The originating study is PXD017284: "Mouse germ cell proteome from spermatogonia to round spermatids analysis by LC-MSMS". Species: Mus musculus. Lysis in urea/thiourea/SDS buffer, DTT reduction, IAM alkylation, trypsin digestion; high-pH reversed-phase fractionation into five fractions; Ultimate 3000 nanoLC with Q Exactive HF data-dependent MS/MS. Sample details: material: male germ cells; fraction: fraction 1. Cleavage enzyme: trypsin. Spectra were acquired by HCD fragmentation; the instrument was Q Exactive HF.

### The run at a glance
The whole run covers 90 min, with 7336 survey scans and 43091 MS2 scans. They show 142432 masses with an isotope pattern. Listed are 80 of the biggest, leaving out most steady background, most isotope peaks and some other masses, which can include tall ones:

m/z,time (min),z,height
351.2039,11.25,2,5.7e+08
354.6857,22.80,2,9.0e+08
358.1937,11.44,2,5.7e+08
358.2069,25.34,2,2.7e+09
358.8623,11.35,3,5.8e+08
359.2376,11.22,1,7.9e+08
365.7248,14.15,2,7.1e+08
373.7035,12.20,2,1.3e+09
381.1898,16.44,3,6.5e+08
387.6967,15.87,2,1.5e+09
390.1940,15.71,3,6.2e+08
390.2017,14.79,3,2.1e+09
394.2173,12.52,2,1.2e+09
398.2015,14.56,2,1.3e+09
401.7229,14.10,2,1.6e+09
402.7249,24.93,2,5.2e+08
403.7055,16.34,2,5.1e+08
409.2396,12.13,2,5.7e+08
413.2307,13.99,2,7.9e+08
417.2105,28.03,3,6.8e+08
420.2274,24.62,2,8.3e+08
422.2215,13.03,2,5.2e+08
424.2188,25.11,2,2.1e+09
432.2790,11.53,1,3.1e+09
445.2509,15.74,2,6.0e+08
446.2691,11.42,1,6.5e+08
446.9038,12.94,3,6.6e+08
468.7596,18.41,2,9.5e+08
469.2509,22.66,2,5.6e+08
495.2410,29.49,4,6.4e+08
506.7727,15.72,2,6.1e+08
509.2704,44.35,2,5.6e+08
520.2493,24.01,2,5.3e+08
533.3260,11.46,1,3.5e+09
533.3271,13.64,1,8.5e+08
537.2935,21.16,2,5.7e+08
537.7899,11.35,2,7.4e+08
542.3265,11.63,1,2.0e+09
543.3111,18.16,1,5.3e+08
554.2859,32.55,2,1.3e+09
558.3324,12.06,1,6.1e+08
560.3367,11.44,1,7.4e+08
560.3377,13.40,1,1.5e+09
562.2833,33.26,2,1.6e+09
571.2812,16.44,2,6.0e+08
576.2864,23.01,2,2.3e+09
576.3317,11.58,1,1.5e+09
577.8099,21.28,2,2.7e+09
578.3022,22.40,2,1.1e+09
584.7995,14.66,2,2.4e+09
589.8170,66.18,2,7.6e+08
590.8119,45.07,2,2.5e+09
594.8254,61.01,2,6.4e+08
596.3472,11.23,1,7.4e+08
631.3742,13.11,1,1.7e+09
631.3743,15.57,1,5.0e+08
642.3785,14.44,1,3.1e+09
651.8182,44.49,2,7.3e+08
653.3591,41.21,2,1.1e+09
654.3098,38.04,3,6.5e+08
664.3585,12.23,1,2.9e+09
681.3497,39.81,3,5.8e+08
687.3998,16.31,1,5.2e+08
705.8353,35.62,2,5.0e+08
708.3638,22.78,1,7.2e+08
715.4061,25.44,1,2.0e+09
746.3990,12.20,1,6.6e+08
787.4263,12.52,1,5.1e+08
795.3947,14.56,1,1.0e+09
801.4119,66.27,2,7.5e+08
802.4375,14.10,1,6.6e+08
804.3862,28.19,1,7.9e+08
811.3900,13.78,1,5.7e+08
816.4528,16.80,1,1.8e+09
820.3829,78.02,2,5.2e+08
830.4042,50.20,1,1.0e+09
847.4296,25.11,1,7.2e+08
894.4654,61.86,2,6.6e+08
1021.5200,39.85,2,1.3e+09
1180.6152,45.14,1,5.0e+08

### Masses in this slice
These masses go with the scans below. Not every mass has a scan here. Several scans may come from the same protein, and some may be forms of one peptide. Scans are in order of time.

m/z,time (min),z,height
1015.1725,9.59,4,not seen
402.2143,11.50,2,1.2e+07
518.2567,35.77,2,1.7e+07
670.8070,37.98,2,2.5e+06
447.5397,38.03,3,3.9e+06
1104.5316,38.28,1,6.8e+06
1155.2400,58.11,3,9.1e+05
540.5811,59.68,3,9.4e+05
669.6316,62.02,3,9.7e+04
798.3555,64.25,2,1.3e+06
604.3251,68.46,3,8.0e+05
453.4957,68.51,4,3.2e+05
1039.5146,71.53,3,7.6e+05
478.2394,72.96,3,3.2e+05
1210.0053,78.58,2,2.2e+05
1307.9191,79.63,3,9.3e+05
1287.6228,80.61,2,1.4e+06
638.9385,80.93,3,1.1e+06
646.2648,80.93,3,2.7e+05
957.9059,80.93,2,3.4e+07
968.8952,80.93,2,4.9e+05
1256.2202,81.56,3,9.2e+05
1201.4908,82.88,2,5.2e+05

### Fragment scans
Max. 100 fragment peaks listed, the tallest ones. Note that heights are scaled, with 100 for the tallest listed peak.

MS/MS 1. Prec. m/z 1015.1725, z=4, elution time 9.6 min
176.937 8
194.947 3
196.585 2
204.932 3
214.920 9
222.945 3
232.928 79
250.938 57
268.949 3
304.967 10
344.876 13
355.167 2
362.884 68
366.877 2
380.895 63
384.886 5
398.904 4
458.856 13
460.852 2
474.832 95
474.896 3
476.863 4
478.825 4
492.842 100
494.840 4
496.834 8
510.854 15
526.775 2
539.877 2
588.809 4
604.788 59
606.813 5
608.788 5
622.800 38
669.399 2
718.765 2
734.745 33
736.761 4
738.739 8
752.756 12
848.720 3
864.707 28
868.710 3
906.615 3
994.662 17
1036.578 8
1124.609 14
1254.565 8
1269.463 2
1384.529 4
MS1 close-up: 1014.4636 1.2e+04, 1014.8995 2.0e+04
Candidate peptides: unknown

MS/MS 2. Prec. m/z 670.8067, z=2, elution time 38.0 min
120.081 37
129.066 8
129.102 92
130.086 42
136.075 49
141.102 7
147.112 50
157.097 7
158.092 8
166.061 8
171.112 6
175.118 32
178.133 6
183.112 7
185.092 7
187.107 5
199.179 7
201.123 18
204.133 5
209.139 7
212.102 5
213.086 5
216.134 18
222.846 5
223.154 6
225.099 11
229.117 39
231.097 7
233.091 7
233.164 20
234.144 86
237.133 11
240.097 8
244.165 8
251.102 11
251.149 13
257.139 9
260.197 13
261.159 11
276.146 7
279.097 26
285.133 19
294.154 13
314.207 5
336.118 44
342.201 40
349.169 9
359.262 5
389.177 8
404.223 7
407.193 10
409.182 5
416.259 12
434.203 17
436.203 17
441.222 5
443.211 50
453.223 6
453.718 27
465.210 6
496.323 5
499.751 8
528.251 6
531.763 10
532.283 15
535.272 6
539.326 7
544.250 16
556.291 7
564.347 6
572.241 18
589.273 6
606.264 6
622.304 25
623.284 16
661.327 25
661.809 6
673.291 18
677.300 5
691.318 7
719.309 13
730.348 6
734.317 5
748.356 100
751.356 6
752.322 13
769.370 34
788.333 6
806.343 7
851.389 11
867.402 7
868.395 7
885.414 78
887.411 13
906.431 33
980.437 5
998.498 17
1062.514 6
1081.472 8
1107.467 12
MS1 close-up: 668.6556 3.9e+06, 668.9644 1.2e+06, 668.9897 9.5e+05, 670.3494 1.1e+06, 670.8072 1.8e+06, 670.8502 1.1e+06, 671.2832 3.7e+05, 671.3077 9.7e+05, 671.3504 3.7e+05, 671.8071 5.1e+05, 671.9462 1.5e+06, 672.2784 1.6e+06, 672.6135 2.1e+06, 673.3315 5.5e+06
Candidate peptides:
1. YDGVHFSVSDSK (prob. 99%)
What each peak is:
147.112  y1
234.144  y2
349.169  y3
436.203  y4
535.272  y5
622.304  y6
769.370  y7
906.431  y8
453.718  y8++
1062.514  y10
531.763  y10++
589.273  y11++
279.097  b2
336.118  b3
572.241  b5
719.309  b6
806.343  b7
1107.467  b10
129.102  y1-H2O
130.086  y1-NH3
216.134  y2-H2O
751.356  y7-H2O
788.333  b7-H2O
887.411  b8-H2O
251.102  a2
544.250  a5
691.318  a6
661.809  precursor-H2O++
294.154  int(GVH)
409.182  int(DGVH)
441.222  int(GVHF)
120.081  imm F
136.075  imm Y

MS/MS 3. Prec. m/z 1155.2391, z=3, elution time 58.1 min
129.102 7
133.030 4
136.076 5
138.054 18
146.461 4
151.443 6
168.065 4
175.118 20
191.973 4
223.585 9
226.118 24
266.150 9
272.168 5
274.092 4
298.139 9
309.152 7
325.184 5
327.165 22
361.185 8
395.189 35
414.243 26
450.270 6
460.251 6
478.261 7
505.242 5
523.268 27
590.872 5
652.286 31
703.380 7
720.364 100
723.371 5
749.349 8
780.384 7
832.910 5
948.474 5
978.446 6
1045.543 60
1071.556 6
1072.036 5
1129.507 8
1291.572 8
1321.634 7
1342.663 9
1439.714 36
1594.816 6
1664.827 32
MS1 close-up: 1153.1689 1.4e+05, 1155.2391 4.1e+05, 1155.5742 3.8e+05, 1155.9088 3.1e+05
Candidate peptides:
1. ETLPTQPAGPAEEPPPSVPQPPAEPPAGPPDAAPR picked at isotope +1 (prob. 90%)
What each peak is:
175.118  y1
272.168  y2
414.243  y4
723.371  y7
780.384  y8
948.474  y10
1045.543  y11
523.268  y11++
1342.663  y14
1439.714  y15
720.364  y15++
1664.827  y17
832.910  y17++
1071.556  y22++
1321.634  b13
226.118  int(QP)
266.150  int(PPA)
298.139  int(PAE)
309.152  int(PTQ-H2O)
325.184  int(VPQ)
327.165  int(PTQ)
395.189  int(PPAE)
478.261  int(PPPSV)

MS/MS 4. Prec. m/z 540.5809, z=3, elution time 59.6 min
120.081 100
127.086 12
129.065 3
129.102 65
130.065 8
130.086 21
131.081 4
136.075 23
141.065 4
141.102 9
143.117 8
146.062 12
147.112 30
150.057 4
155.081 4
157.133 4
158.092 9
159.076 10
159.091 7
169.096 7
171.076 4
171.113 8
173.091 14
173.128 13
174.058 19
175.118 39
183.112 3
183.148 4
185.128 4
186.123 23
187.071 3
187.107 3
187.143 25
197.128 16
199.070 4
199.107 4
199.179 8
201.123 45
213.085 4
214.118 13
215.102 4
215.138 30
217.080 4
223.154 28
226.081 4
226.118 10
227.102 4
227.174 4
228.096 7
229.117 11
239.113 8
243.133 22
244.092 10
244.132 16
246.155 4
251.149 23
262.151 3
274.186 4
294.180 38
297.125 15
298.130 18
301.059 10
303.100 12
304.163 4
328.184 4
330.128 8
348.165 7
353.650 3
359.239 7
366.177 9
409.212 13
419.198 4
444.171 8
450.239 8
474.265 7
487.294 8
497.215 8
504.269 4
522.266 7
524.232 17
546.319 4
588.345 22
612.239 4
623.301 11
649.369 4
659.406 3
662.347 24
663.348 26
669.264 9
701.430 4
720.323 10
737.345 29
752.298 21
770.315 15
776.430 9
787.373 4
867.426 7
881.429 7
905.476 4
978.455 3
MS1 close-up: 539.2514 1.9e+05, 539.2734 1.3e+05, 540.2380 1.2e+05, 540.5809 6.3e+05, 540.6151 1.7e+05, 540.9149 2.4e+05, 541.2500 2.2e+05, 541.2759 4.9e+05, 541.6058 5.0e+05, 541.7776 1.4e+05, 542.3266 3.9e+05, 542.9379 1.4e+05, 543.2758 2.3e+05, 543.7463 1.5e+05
Candidate peptides:
1. HIN(+0.98)MDGTINVDDFK (prob. 99%)
What each peak is:
147.112  y1
294.180  y2
409.212  y3
524.232  y4
623.301  y5
737.345  y6
251.149  b2
366.177  b3
497.215  b4
612.239  b5
669.264  b6
770.315  b7
129.102  y1-H2O
130.086  y1-NH3
720.323  y6-NH3
348.165  b3-H2O
752.298  b7-H2O
223.154  a2
330.128  int(VDD)
444.171  int(NVDD)
120.081  imm F

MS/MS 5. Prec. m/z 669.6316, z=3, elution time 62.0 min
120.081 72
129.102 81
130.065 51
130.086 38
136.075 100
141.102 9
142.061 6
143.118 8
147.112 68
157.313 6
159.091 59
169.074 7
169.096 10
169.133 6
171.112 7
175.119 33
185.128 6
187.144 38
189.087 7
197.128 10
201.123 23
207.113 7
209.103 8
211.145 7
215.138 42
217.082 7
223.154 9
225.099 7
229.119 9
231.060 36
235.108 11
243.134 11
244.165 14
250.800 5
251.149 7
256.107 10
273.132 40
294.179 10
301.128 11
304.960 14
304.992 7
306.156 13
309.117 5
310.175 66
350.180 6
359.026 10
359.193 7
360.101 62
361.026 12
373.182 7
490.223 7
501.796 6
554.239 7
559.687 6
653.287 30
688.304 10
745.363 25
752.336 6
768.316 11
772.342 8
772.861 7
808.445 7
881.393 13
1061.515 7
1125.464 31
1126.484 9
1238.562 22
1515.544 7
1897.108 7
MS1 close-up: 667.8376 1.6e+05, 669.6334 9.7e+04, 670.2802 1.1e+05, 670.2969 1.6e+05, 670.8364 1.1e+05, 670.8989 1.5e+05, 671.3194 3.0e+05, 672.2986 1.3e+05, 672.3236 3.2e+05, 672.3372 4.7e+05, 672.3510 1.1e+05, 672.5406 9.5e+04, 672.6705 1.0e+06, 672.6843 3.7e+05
Candidate peptides:
1. NWYPAHIEDIDYEEGR (prob. 99%)
What each peak is:
175.119  y1
490.223  y4
653.287  y5
768.316  y6
881.393  y7
1125.464  y9
1238.562  y10
688.304  y11++
772.342  y13++
301.128  b2
1126.484  b9
554.239  y9-H2O++
273.132  a2
306.156  int(PAH)
136.075  imm Y
159.091  imm W

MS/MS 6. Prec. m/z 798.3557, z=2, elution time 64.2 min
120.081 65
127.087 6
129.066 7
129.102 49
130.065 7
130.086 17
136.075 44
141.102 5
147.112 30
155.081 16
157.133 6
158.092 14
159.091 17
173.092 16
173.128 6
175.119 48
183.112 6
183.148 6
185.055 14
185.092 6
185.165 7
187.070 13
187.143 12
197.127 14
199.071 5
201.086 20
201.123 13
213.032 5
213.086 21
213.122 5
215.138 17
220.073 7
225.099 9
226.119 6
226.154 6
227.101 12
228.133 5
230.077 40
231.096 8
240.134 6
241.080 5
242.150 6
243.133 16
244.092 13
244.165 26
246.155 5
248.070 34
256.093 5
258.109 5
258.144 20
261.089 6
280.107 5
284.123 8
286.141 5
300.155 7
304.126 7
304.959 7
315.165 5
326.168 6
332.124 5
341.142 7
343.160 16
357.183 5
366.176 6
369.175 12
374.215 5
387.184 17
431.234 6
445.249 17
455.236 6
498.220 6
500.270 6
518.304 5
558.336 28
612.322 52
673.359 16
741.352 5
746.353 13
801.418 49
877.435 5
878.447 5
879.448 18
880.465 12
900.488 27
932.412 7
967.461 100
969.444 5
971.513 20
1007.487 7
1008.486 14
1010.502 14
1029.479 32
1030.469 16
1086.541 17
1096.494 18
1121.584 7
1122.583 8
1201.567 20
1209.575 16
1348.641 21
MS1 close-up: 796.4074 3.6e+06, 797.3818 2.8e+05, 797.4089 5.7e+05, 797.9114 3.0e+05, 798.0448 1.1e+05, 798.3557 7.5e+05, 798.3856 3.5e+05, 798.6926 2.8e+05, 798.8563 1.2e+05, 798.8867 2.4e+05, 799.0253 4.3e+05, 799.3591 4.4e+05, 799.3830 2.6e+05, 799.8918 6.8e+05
Candidate peptides:
1. SC(+57.02)FDDAVQDIAQAR (prob. 99%)
What each peak is:
175.119  y1
246.155  y2
374.215  y3
445.249  y4
558.336  y5
673.359  y6
801.418  y7
900.488  y8
971.513  y9
1086.541  y10
1201.567  y11
1348.641  y12
248.070  b2
158.092  y1-NH3
357.183  y3-NH3
220.073  a2
286.141  int(DAV)
300.155  int(DIA)
343.160  int(VQD)
120.081  imm F
Probably co-isolated: SGLELEPEEPPGWR, charge 2, m/z 798.38; its peaks: b3 258.144, b4 387.184, b5 500.270, y5 612.322, y8 967.461, y9 1096.494

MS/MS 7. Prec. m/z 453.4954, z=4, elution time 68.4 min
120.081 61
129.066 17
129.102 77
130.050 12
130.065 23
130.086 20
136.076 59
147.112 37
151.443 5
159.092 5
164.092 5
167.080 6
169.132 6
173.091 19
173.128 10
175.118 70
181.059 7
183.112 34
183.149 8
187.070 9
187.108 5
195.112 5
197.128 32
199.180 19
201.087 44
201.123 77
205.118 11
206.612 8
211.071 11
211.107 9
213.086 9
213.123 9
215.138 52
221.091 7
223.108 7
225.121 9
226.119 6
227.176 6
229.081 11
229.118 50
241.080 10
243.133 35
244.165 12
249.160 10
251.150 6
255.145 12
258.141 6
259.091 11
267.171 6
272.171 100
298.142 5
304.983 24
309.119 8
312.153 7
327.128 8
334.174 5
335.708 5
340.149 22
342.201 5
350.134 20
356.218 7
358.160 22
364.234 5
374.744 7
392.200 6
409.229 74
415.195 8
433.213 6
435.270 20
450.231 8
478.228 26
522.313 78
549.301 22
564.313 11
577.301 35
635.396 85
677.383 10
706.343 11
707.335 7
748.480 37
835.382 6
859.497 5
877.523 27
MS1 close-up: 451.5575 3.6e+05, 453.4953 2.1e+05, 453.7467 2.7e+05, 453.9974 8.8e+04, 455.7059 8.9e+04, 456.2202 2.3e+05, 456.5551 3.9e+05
Candidate peptides:
1. KYGEVEEVEILLHPR (prob. 99%)
What each peak is:
175.118  y1
272.171  y2
409.229  y3
205.118  y3++
522.313  y4
635.396  y5
748.480  y6
374.744  y6++
877.523  y7
478.228  b4
577.301  b5
706.343  b6
835.382  b7
255.145  y2-NH3
392.200  y3-NH3
450.231  a4
549.301  a5
340.149  int(EVE-H2O)
342.201  int(VEI)
350.134  int(YGE)
356.218  int(EIL)
358.160  int(EVE)
364.234  int(LLH)
136.076  imm Y

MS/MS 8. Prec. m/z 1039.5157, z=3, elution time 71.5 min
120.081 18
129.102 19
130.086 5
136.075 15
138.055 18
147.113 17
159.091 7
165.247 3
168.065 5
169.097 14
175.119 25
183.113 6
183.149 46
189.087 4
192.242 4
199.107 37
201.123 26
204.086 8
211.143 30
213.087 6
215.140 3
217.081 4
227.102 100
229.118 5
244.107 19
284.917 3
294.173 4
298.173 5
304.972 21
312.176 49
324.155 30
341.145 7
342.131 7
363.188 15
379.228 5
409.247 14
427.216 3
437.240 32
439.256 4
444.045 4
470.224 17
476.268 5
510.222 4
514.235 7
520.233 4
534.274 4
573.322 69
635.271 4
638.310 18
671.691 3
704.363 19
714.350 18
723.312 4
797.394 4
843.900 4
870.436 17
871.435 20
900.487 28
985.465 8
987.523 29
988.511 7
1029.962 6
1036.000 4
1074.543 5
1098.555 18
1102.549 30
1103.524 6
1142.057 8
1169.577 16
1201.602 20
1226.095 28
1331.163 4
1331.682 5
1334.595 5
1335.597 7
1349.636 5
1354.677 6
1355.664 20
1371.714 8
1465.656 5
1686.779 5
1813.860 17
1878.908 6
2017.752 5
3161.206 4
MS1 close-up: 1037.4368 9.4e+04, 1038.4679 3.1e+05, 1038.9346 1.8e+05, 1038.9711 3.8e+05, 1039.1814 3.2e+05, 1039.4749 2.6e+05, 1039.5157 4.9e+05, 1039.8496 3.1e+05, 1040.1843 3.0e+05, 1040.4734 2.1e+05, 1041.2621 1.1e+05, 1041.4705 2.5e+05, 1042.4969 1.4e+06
Candidate peptides:
1. EVPEPLPAPDEKPETDGLVDSPVMPLSEK picked at isotope +1 (prob. 99%)
What each peak is:
147.113  y1
363.188  y3
476.268  y4
573.322  y5
704.363  y6
900.487  y8
987.523  y9
1102.549  y10
1201.602  y11
1371.714  y13
1813.860  y17
1036.000  y19++
1142.057  y21++
1226.095  y23++
1331.163  y25++
229.118  b2
129.102  y1-H2O
130.086  y1-NH3
1354.677  y13-NH3
201.123  a2
298.173  a3
324.155  int(PEP)
342.131  int(PDE)
427.216  int(PLSE)
437.240  int(PEPL)
470.224  int(PDEK)
510.222  int(PAPDE)
638.310  int(PAPDEK)

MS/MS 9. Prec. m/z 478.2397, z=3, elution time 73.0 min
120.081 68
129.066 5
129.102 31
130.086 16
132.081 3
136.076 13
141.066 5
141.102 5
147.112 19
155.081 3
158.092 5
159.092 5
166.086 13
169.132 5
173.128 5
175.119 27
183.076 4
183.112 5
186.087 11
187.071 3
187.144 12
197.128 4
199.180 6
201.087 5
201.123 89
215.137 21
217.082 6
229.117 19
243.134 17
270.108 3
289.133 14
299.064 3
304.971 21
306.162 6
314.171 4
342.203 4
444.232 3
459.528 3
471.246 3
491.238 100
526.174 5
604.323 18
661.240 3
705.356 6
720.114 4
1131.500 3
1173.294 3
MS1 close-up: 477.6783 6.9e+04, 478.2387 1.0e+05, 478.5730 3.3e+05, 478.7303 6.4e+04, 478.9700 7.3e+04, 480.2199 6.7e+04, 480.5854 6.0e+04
Candidate peptides:
1. DLIEAADTIGQMR (prob. 99%)
What each peak is:
175.119  y1
306.162  y2
491.238  y4
604.323  y5
229.117  b2
342.203  b3
471.246  b4
158.092  y1-NH3
289.133  y2-NH3
201.123  a2
183.076  int(EA-H2O)
186.087  int(GQ)
187.071  int(AD)
187.144  int(TI-CO)
197.128  int(TI-H2O)
201.087  int(EA)
215.137  int(TI)
217.082  int(DT)
243.134  int(IE)
314.171  int(IEA)

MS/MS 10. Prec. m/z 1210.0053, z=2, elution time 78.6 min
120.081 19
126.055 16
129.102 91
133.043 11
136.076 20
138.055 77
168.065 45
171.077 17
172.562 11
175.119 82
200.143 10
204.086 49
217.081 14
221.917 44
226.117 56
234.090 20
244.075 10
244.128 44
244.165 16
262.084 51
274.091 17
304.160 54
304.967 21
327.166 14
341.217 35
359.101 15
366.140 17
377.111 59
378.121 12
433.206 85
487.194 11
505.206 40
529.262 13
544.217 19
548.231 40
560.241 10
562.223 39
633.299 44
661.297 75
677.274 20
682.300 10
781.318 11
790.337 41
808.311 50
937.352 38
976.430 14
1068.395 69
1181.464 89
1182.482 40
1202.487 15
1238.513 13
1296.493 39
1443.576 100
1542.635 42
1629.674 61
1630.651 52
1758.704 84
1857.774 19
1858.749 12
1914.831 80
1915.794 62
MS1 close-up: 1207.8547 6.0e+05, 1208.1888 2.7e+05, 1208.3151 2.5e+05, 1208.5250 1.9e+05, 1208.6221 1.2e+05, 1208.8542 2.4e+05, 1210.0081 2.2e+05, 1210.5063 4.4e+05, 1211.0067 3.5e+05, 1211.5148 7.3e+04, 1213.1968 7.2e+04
Candidate peptides:
1. C(+57.02)TDKGVESVFDIMEMEDEER (prob. 99%)
What each peak is:
175.119  y1
304.160  y2
433.206  y3
548.231  y4
677.274  y5
808.311  y6
937.352  y7
1068.395  y8
1181.464  y9
1296.493  y10
1443.576  y11
1542.635  y12
1629.674  y13
1758.704  y14
1857.774  y15
1914.831  y16
262.084  b2
377.111  b3
505.206  b4
562.223  b5
661.297  b6
790.337  b7
976.430  b9
1238.513  b11
244.075  b2-H2O
359.101  b3-H2O
487.194  b4-H2O
544.217  b5-H2O
133.043  a1
234.090  a2
633.299  a6
217.081  int(TD)
244.128  int(DK)
120.081  imm F

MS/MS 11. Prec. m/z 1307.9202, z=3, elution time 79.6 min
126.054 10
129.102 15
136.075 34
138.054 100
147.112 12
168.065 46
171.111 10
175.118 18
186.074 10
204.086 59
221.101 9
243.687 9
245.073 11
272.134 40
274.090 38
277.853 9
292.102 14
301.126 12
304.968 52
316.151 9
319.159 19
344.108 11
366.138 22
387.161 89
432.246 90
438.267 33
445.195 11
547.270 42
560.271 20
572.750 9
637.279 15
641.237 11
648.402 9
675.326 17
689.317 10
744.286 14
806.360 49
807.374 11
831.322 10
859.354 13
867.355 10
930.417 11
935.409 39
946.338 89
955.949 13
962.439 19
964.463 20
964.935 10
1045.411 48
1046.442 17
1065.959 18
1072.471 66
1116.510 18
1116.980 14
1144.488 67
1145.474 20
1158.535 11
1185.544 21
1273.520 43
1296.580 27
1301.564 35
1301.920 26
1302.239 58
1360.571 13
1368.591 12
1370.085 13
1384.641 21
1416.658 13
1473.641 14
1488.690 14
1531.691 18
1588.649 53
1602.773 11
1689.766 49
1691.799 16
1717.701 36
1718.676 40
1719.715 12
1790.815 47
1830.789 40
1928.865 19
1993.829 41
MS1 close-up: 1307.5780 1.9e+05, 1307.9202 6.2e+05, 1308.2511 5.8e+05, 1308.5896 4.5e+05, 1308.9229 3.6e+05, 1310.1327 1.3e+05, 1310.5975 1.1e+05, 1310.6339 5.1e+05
Candidate peptides:
1. RDDNNESDVVESLDEIYHTGTFAQIHEMQDLGDK picked at isotope +1 (prob. 99%)
What each peak is:
147.112  y1
319.159  y3
432.246  y4
547.270  y5
675.326  y6
806.360  y7
935.409  y8
1072.471  y9
1185.544  y10
1384.641  y12
1531.691  y13
1689.766  y15
1790.815  y16
964.463  y17++
272.134  b2
387.161  b3
744.286  b6
831.322  b7
946.338  b8
1045.411  b9
1144.488  b10
572.750  b10++
1273.520  b11
637.279  b11++
1360.571  b12
1473.641  b13
1588.649  b14
1717.701  b15
859.354  b15++
1830.789  b16
1993.829  b17
1065.959  b18++
1116.510  b19++
1368.591  b24++
129.102  y1-H2O
1296.580  y11-NH3
955.949  y17-NH3++
1158.535  y20-NH3++
1416.658  b25-NH3++
1301.564  precursor-H2O+++
1301.920  precursor-NH3+++
171.111  int(LG)
245.073  int(DE)
301.126  int(YH)
316.151  int(VES)
136.075  imm Y

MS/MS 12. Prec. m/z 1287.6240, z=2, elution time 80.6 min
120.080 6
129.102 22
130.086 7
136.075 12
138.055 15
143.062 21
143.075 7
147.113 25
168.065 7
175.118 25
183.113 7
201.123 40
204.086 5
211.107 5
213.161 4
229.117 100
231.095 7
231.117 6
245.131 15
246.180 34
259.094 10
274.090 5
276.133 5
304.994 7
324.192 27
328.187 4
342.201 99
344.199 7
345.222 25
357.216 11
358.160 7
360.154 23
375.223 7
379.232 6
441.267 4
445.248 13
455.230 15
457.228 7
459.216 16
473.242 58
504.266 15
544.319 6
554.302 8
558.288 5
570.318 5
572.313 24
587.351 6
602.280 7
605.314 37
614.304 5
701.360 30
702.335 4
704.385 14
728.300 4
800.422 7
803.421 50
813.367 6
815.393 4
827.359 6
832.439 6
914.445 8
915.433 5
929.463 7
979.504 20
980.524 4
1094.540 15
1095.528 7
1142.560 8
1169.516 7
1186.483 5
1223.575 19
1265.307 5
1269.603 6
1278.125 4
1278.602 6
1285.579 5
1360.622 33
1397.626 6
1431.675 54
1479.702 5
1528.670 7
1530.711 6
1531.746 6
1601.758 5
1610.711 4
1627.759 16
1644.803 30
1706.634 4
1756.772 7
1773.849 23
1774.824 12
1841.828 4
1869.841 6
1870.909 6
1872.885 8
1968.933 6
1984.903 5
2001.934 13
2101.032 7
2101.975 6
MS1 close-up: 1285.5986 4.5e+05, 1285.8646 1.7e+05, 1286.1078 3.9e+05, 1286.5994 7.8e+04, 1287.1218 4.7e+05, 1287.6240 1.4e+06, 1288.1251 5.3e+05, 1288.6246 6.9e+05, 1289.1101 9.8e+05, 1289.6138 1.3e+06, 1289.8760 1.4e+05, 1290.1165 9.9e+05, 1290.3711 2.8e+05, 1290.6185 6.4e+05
Candidate peptides:
1. EVLMVEVENVAHEDFQVTEEVK picked at isotope +1 (prob. 99%)
What each peak is:
147.113  y1
246.180  y2
375.223  y3
504.266  y4
605.314  y5
704.385  y6
832.439  y7
979.504  y8
1094.540  y9
1223.575  y10
1360.622  y11
1431.675  y12
1644.803  y14
1773.849  y15
1872.885  y16
2001.934  y17
2101.032  y18
229.117  b2
342.201  b3
473.242  b4
572.313  b5
701.360  b6
800.422  b7
929.463  b8
1142.560  b10
1479.702  b13
1869.841  b16
1968.933  b17
129.102  y1-H2O
130.086  y1-NH3
357.216  y3-H2O
1627.759  y14-NH3
1756.772  y15-NH3
1984.903  y17-NH3
211.107  b2-H2O
324.192  b3-H2O
455.230  b4-H2O
554.302  b5-H2O
201.123  a2
445.248  a4
544.319  a5
1278.125  precursor-H2O++
1278.602  precursor-NH3++
213.161  int(VL)
231.095  int(TE)
231.117  int(MV)
245.131  int(LM)
259.094  int(EE)
276.133  int(FQ)
328.187  int(VEV)
344.199  int(VLM)
358.160  int(EVE)
457.228  int(VEVE)
120.080  imm F

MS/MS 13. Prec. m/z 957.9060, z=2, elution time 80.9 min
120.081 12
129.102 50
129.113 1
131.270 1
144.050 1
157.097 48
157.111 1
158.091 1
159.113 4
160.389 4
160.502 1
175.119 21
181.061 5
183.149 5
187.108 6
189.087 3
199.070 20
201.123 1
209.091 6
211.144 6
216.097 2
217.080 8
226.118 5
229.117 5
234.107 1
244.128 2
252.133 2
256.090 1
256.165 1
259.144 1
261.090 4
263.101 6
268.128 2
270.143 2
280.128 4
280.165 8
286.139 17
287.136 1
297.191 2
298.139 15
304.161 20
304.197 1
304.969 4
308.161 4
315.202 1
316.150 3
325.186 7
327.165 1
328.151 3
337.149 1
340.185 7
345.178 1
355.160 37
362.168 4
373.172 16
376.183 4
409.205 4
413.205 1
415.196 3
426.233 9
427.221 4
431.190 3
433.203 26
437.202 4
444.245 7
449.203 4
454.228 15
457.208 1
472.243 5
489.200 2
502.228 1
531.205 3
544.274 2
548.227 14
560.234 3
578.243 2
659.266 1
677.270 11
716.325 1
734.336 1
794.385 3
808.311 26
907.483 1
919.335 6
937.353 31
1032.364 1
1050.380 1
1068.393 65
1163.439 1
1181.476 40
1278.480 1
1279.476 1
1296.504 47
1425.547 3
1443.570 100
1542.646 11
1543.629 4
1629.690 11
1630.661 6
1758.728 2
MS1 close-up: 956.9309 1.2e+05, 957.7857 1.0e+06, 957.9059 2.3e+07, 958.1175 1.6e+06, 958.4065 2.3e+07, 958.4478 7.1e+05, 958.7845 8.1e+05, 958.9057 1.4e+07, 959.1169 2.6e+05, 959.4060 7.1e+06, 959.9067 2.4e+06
Relative to scan 10, this peptide measures about 504.20 Da lighter. The peaks in common include that scan's y7, y8, y9, y10, y11, y12, y13 and y14. Moved by the same mass: that scan's b6 to 157.097 (b2 here), b7 to 286.139 (b3 here), b9 to 472.243 (b5 here).
Candidate peptides:
1. GVESVFDIMEMEDEER (prob. 99%)
What each peak is:
175.119  y1
304.161  y2
433.203  y3
548.227  y4
677.270  y5
808.311  y6
937.353  y7
1068.393  y8
1181.476  y9
1296.504  y10
1443.570  y11
1542.646  y12
1629.690  y13
1758.728  y14
157.097  b2
286.139  b3
373.172  b4
472.243  b5
734.336  b7
158.091  y1-NH3
287.136  y2-NH3
415.196  y3-H2O
531.205  y4-NH3
659.266  y5-H2O
919.335  y7-H2O
1050.380  y8-H2O
1278.480  y10-H2O
1279.476  y10-NH3
1425.547  y11-H2O
268.128  b3-H2O
355.160  b4-H2O
454.228  b5-H2O
716.325  b7-H2O
129.102  a2
345.178  a4
444.245  a5
159.113  int(SV-CO)
187.108  int(SV)
189.087  int(ES-CO)
199.070  int(ES-H2O)
201.123  int(VE-CO)
217.080  int(ES)
229.117  int(VE)
261.090  int(ME)
263.101  int(FD)
298.139  int(VES-H2O)
316.150  int(VES)
362.168  int(VFD)
376.183  int(FDI)
449.203  int(SVFD)
489.200  int(DIME)
120.081  imm F
129.113  imm R

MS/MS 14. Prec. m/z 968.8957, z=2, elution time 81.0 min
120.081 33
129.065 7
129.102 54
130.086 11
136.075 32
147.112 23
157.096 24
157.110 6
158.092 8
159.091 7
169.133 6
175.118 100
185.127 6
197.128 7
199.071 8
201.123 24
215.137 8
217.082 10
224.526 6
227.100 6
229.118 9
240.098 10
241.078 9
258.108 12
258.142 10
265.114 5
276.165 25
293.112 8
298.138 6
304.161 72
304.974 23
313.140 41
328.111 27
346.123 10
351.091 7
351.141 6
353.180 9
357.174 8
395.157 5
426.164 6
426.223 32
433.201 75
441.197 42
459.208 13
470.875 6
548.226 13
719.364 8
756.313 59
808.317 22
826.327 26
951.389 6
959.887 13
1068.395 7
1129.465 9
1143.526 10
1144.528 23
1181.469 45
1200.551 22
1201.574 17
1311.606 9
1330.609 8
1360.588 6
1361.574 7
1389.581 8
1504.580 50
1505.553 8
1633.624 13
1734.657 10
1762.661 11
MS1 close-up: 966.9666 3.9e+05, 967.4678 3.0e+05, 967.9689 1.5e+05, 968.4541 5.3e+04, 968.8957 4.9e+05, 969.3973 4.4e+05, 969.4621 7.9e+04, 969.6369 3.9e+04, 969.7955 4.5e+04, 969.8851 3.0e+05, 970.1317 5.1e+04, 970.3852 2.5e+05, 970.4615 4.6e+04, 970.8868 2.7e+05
Compared with scan 13, the neutral mass is about 21.98 Da heavier. The peaks in common include that scan's b2, y1, y2, y3, y4, y6, y8 and y9. Shifted by that mass: that scan's b4 to 395.157, b7 to 756.313.
Candidate peptides:
1. GVESVFDIMEMEDEER plus a sodium ion in place of a proton (+21.982 Da), site not determined (prob. 90%)
What each peak is:
175.118  y1
304.161  y2
433.201  y3
548.226  y4
808.317  y6
1068.395  y8
1181.469  y9
157.096  b2
395.157  b4
756.313  b7
1129.465  b10
1389.581  b12
1504.580  b13
1633.624  b14
1762.661  b15
158.092  y1-NH3
129.102  a2
959.887  precursor-H2O++
201.123  int(DI-CO)
229.118  int(DI)
120.081  imm F

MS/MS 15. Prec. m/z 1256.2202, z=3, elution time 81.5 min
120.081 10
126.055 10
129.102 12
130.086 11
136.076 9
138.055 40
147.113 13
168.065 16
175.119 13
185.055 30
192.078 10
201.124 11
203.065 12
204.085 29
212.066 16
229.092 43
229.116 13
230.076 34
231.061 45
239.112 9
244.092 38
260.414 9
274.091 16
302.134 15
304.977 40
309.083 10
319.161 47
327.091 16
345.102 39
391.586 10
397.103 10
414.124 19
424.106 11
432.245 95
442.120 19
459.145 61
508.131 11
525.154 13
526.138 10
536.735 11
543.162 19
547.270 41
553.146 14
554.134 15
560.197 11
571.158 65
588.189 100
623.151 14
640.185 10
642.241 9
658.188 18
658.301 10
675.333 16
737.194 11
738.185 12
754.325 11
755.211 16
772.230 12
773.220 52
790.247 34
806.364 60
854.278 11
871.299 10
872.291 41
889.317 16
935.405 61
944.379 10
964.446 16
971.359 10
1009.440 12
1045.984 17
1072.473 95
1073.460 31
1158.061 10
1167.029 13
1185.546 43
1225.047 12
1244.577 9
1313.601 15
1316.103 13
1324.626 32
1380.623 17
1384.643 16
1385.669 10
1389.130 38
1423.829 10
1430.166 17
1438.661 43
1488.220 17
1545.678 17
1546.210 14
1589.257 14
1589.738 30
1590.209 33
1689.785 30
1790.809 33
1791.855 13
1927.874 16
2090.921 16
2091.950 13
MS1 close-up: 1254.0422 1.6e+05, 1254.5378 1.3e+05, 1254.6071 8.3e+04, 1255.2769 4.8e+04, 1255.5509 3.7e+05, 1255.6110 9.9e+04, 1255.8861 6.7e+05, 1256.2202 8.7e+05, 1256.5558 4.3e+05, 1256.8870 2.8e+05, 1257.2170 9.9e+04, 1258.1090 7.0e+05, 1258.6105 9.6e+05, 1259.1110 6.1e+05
Candidate peptides:
1. DDNNESDVVESLDEIYHTGTFAQIHEMQDLGDK picked at isotope +2 (prob. 99%)
What each peak is:
147.113  y1
319.161  y3
432.245  y4
547.270  y5
675.333  y6
806.364  y7
935.405  y8
1072.473  y9
536.735  y9++
1185.546  y10
1313.601  y11
1384.643  y12
1689.785  y15
1790.809  y16
1927.874  y17
964.446  y17++
2090.921  y18
1045.984  y18++
1167.029  y20++
1324.626  y23++
1389.130  y24++
1438.661  y25++
1488.220  y26++
1589.257  y28++
231.061  b2
345.102  b3
459.145  b4
588.189  b5
790.247  b7
889.317  b8
1545.678  b27++
129.102  y1-H2O
130.086  y1-NH3
302.134  y3-NH3
658.301  y6-NH3
1158.061  y20-H2O++
1316.103  y23-NH3++
1380.623  y24-NH3++
1430.166  y25-NH3++
327.091  b3-H2O
442.120  b4-NH3
571.158  b5-NH3
658.188  b6-NH3
772.230  b7-H2O
773.220  b7-NH3
871.299  b8-H2O
872.291  b8-NH3
971.359  b9-NH3
203.065  a2
560.197  a5
201.124  int(SL)
229.092  int(NN)
229.116  int(VE)
230.076  int(DN)
239.112  int(HT)
244.092  int(NE)
120.081  imm F
136.076  imm Y

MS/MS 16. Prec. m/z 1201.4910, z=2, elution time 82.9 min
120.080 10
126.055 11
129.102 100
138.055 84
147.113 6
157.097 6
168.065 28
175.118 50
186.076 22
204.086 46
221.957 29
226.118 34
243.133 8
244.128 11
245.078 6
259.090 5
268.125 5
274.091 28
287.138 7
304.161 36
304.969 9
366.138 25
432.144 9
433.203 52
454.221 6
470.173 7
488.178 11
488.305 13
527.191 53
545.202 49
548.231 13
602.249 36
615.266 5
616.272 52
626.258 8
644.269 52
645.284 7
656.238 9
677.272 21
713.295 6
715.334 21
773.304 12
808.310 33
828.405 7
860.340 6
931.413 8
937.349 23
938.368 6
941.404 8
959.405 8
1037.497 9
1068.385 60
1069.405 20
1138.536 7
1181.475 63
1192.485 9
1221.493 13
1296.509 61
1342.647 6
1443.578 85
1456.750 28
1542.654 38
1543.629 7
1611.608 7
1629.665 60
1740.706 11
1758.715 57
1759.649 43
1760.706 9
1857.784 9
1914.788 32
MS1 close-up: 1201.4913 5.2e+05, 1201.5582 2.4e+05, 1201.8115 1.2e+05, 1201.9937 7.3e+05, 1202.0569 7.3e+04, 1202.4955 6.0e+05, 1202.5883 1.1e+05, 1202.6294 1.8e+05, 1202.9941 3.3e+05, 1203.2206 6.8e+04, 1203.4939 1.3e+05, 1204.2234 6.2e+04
Compared with scan 10, this peptide measures about 17.03 Da lighter. Recurring here: that scan's y8, y9, y10, y11, y12, y13, y14 and y15. Moved by the same mass: scan 10's b4 to 488.178, b5 to 545.202, b6 to 644.269, b7 to 773.304, b9 to 959.405.
Candidate peptides:
1. C(+39.99)TDKGVESVFDIMEMEDEER (prob. 70%)
What each peak is:
175.118  y1
304.161  y2
433.203  y3
548.231  y4
677.272  y5
808.310  y6
937.349  y7
1068.385  y8
1181.475  y9
1296.509  y10
1443.578  y11
1542.654  y12
1629.665  y13
1758.715  y14
1857.784  y15
1914.788  y16
488.178  b4
545.202  b5
644.269  b6
773.304  b7
860.340  b8
959.405  b9
1221.493  b11
287.138  y2-NH3
713.295  y11-H2O++
1740.706  y14-H2O
470.173  b4-H2O
527.191  b5-H2O
626.258  b6-H2O
941.404  b9-H2O
602.249  b11-H2O++
616.272  a6
931.413  a9
1192.485  precursor-H2O++
129.102  int(GV-CO)
157.097  int(GV)
244.128  int(DK)
245.078  int(ED)
259.090  int(EE)
120.080  imm F

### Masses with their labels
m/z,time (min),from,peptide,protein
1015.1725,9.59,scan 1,unknown,-
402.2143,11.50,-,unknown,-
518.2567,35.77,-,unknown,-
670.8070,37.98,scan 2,YDGVHFSVSDSK,Setd1a
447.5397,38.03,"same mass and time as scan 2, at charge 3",YDGVHFSVSDSK,Setd1a
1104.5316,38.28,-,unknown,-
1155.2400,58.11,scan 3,ETLPTQPAGPAEEPPPSVPQPPAEPPAGPPDAAPR picked at isotope +1,Setd1a
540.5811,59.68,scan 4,HIN(+0.98)MDGTINVDDFK,Snrnp200
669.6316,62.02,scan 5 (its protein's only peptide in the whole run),NWYPAHIEDIDYEEGR,Phf20 (rests on one peptide)
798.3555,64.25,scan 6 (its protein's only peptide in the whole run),SC(+57.02)FDDAVQDIAQAR,Klhdc4 (rests on one peptide)
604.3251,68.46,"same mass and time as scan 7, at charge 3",KYGEVEEVEILLHPR,Setd1a
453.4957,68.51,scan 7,KYGEVEEVEILLHPR,Setd1a
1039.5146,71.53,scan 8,EVPEPLPAPDEKPETDGLVDSPVMPLSEK picked at isotope +1,Setd1a
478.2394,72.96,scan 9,DLIEAADTIGQMR,Cog1
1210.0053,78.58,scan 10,C(+57.02)TDKGVESVFDIMEMEDEER,Snrnp200
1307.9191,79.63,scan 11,RDDNNESDVVESLDEIYHTGTFAQIHEMQDLGDK picked at isotope +1,Lonp1
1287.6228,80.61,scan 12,EVLMVEVENVAHEDFQVTEEVK picked at isotope +1,Lonp1
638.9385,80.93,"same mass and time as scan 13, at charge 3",GVESVFDIMEMEDEER,Snrnp200
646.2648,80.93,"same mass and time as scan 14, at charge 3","GVESVFDIMEMEDEER plus a sodium ion in place of a proton (+21.982 Da), site not determined",Snrnp200
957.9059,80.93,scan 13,GVESVFDIMEMEDEER,Snrnp200
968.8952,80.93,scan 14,GVESVFDIMEMEDEER with a sodium ion in place of a proton (+21.982 Da) (unlocalised),Snrnp200
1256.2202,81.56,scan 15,DDNNESDVVESLDEIYHTGTFAQIHEMQDLGDK picked at isotope +2,Lonp1
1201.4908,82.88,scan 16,C(+39.99)TDKGVESVFDIMEMEDEER (uncertain),"Snrnp200, if the peptide is right"

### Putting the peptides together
- Scans 2, 3, 7 and 8: 4 peptides of Histone-lysine N-methyltransferase SETD1A (Setd1a, E9PYH6). These scans cover residues 42-53, 116-130 and 1090-1153 of its 1716 residues.
- Scans 4, 10, 13 and 14: 3 peptides of U5 small nuclear ribonucleoprotein 200 kDa helicase (Snrnp200, Q6P4T2). These scans cover residues 524-537 and 1974-1993 of its 2136 residues. Scan 16 may belong here too.
- Scans 11, 12 and 15: 3 peptides of Lon protease homolog, mitochondrial (Lonp1, Q8CGK3). These scans cover residues 158-191 and 258-279 of its 949 residues.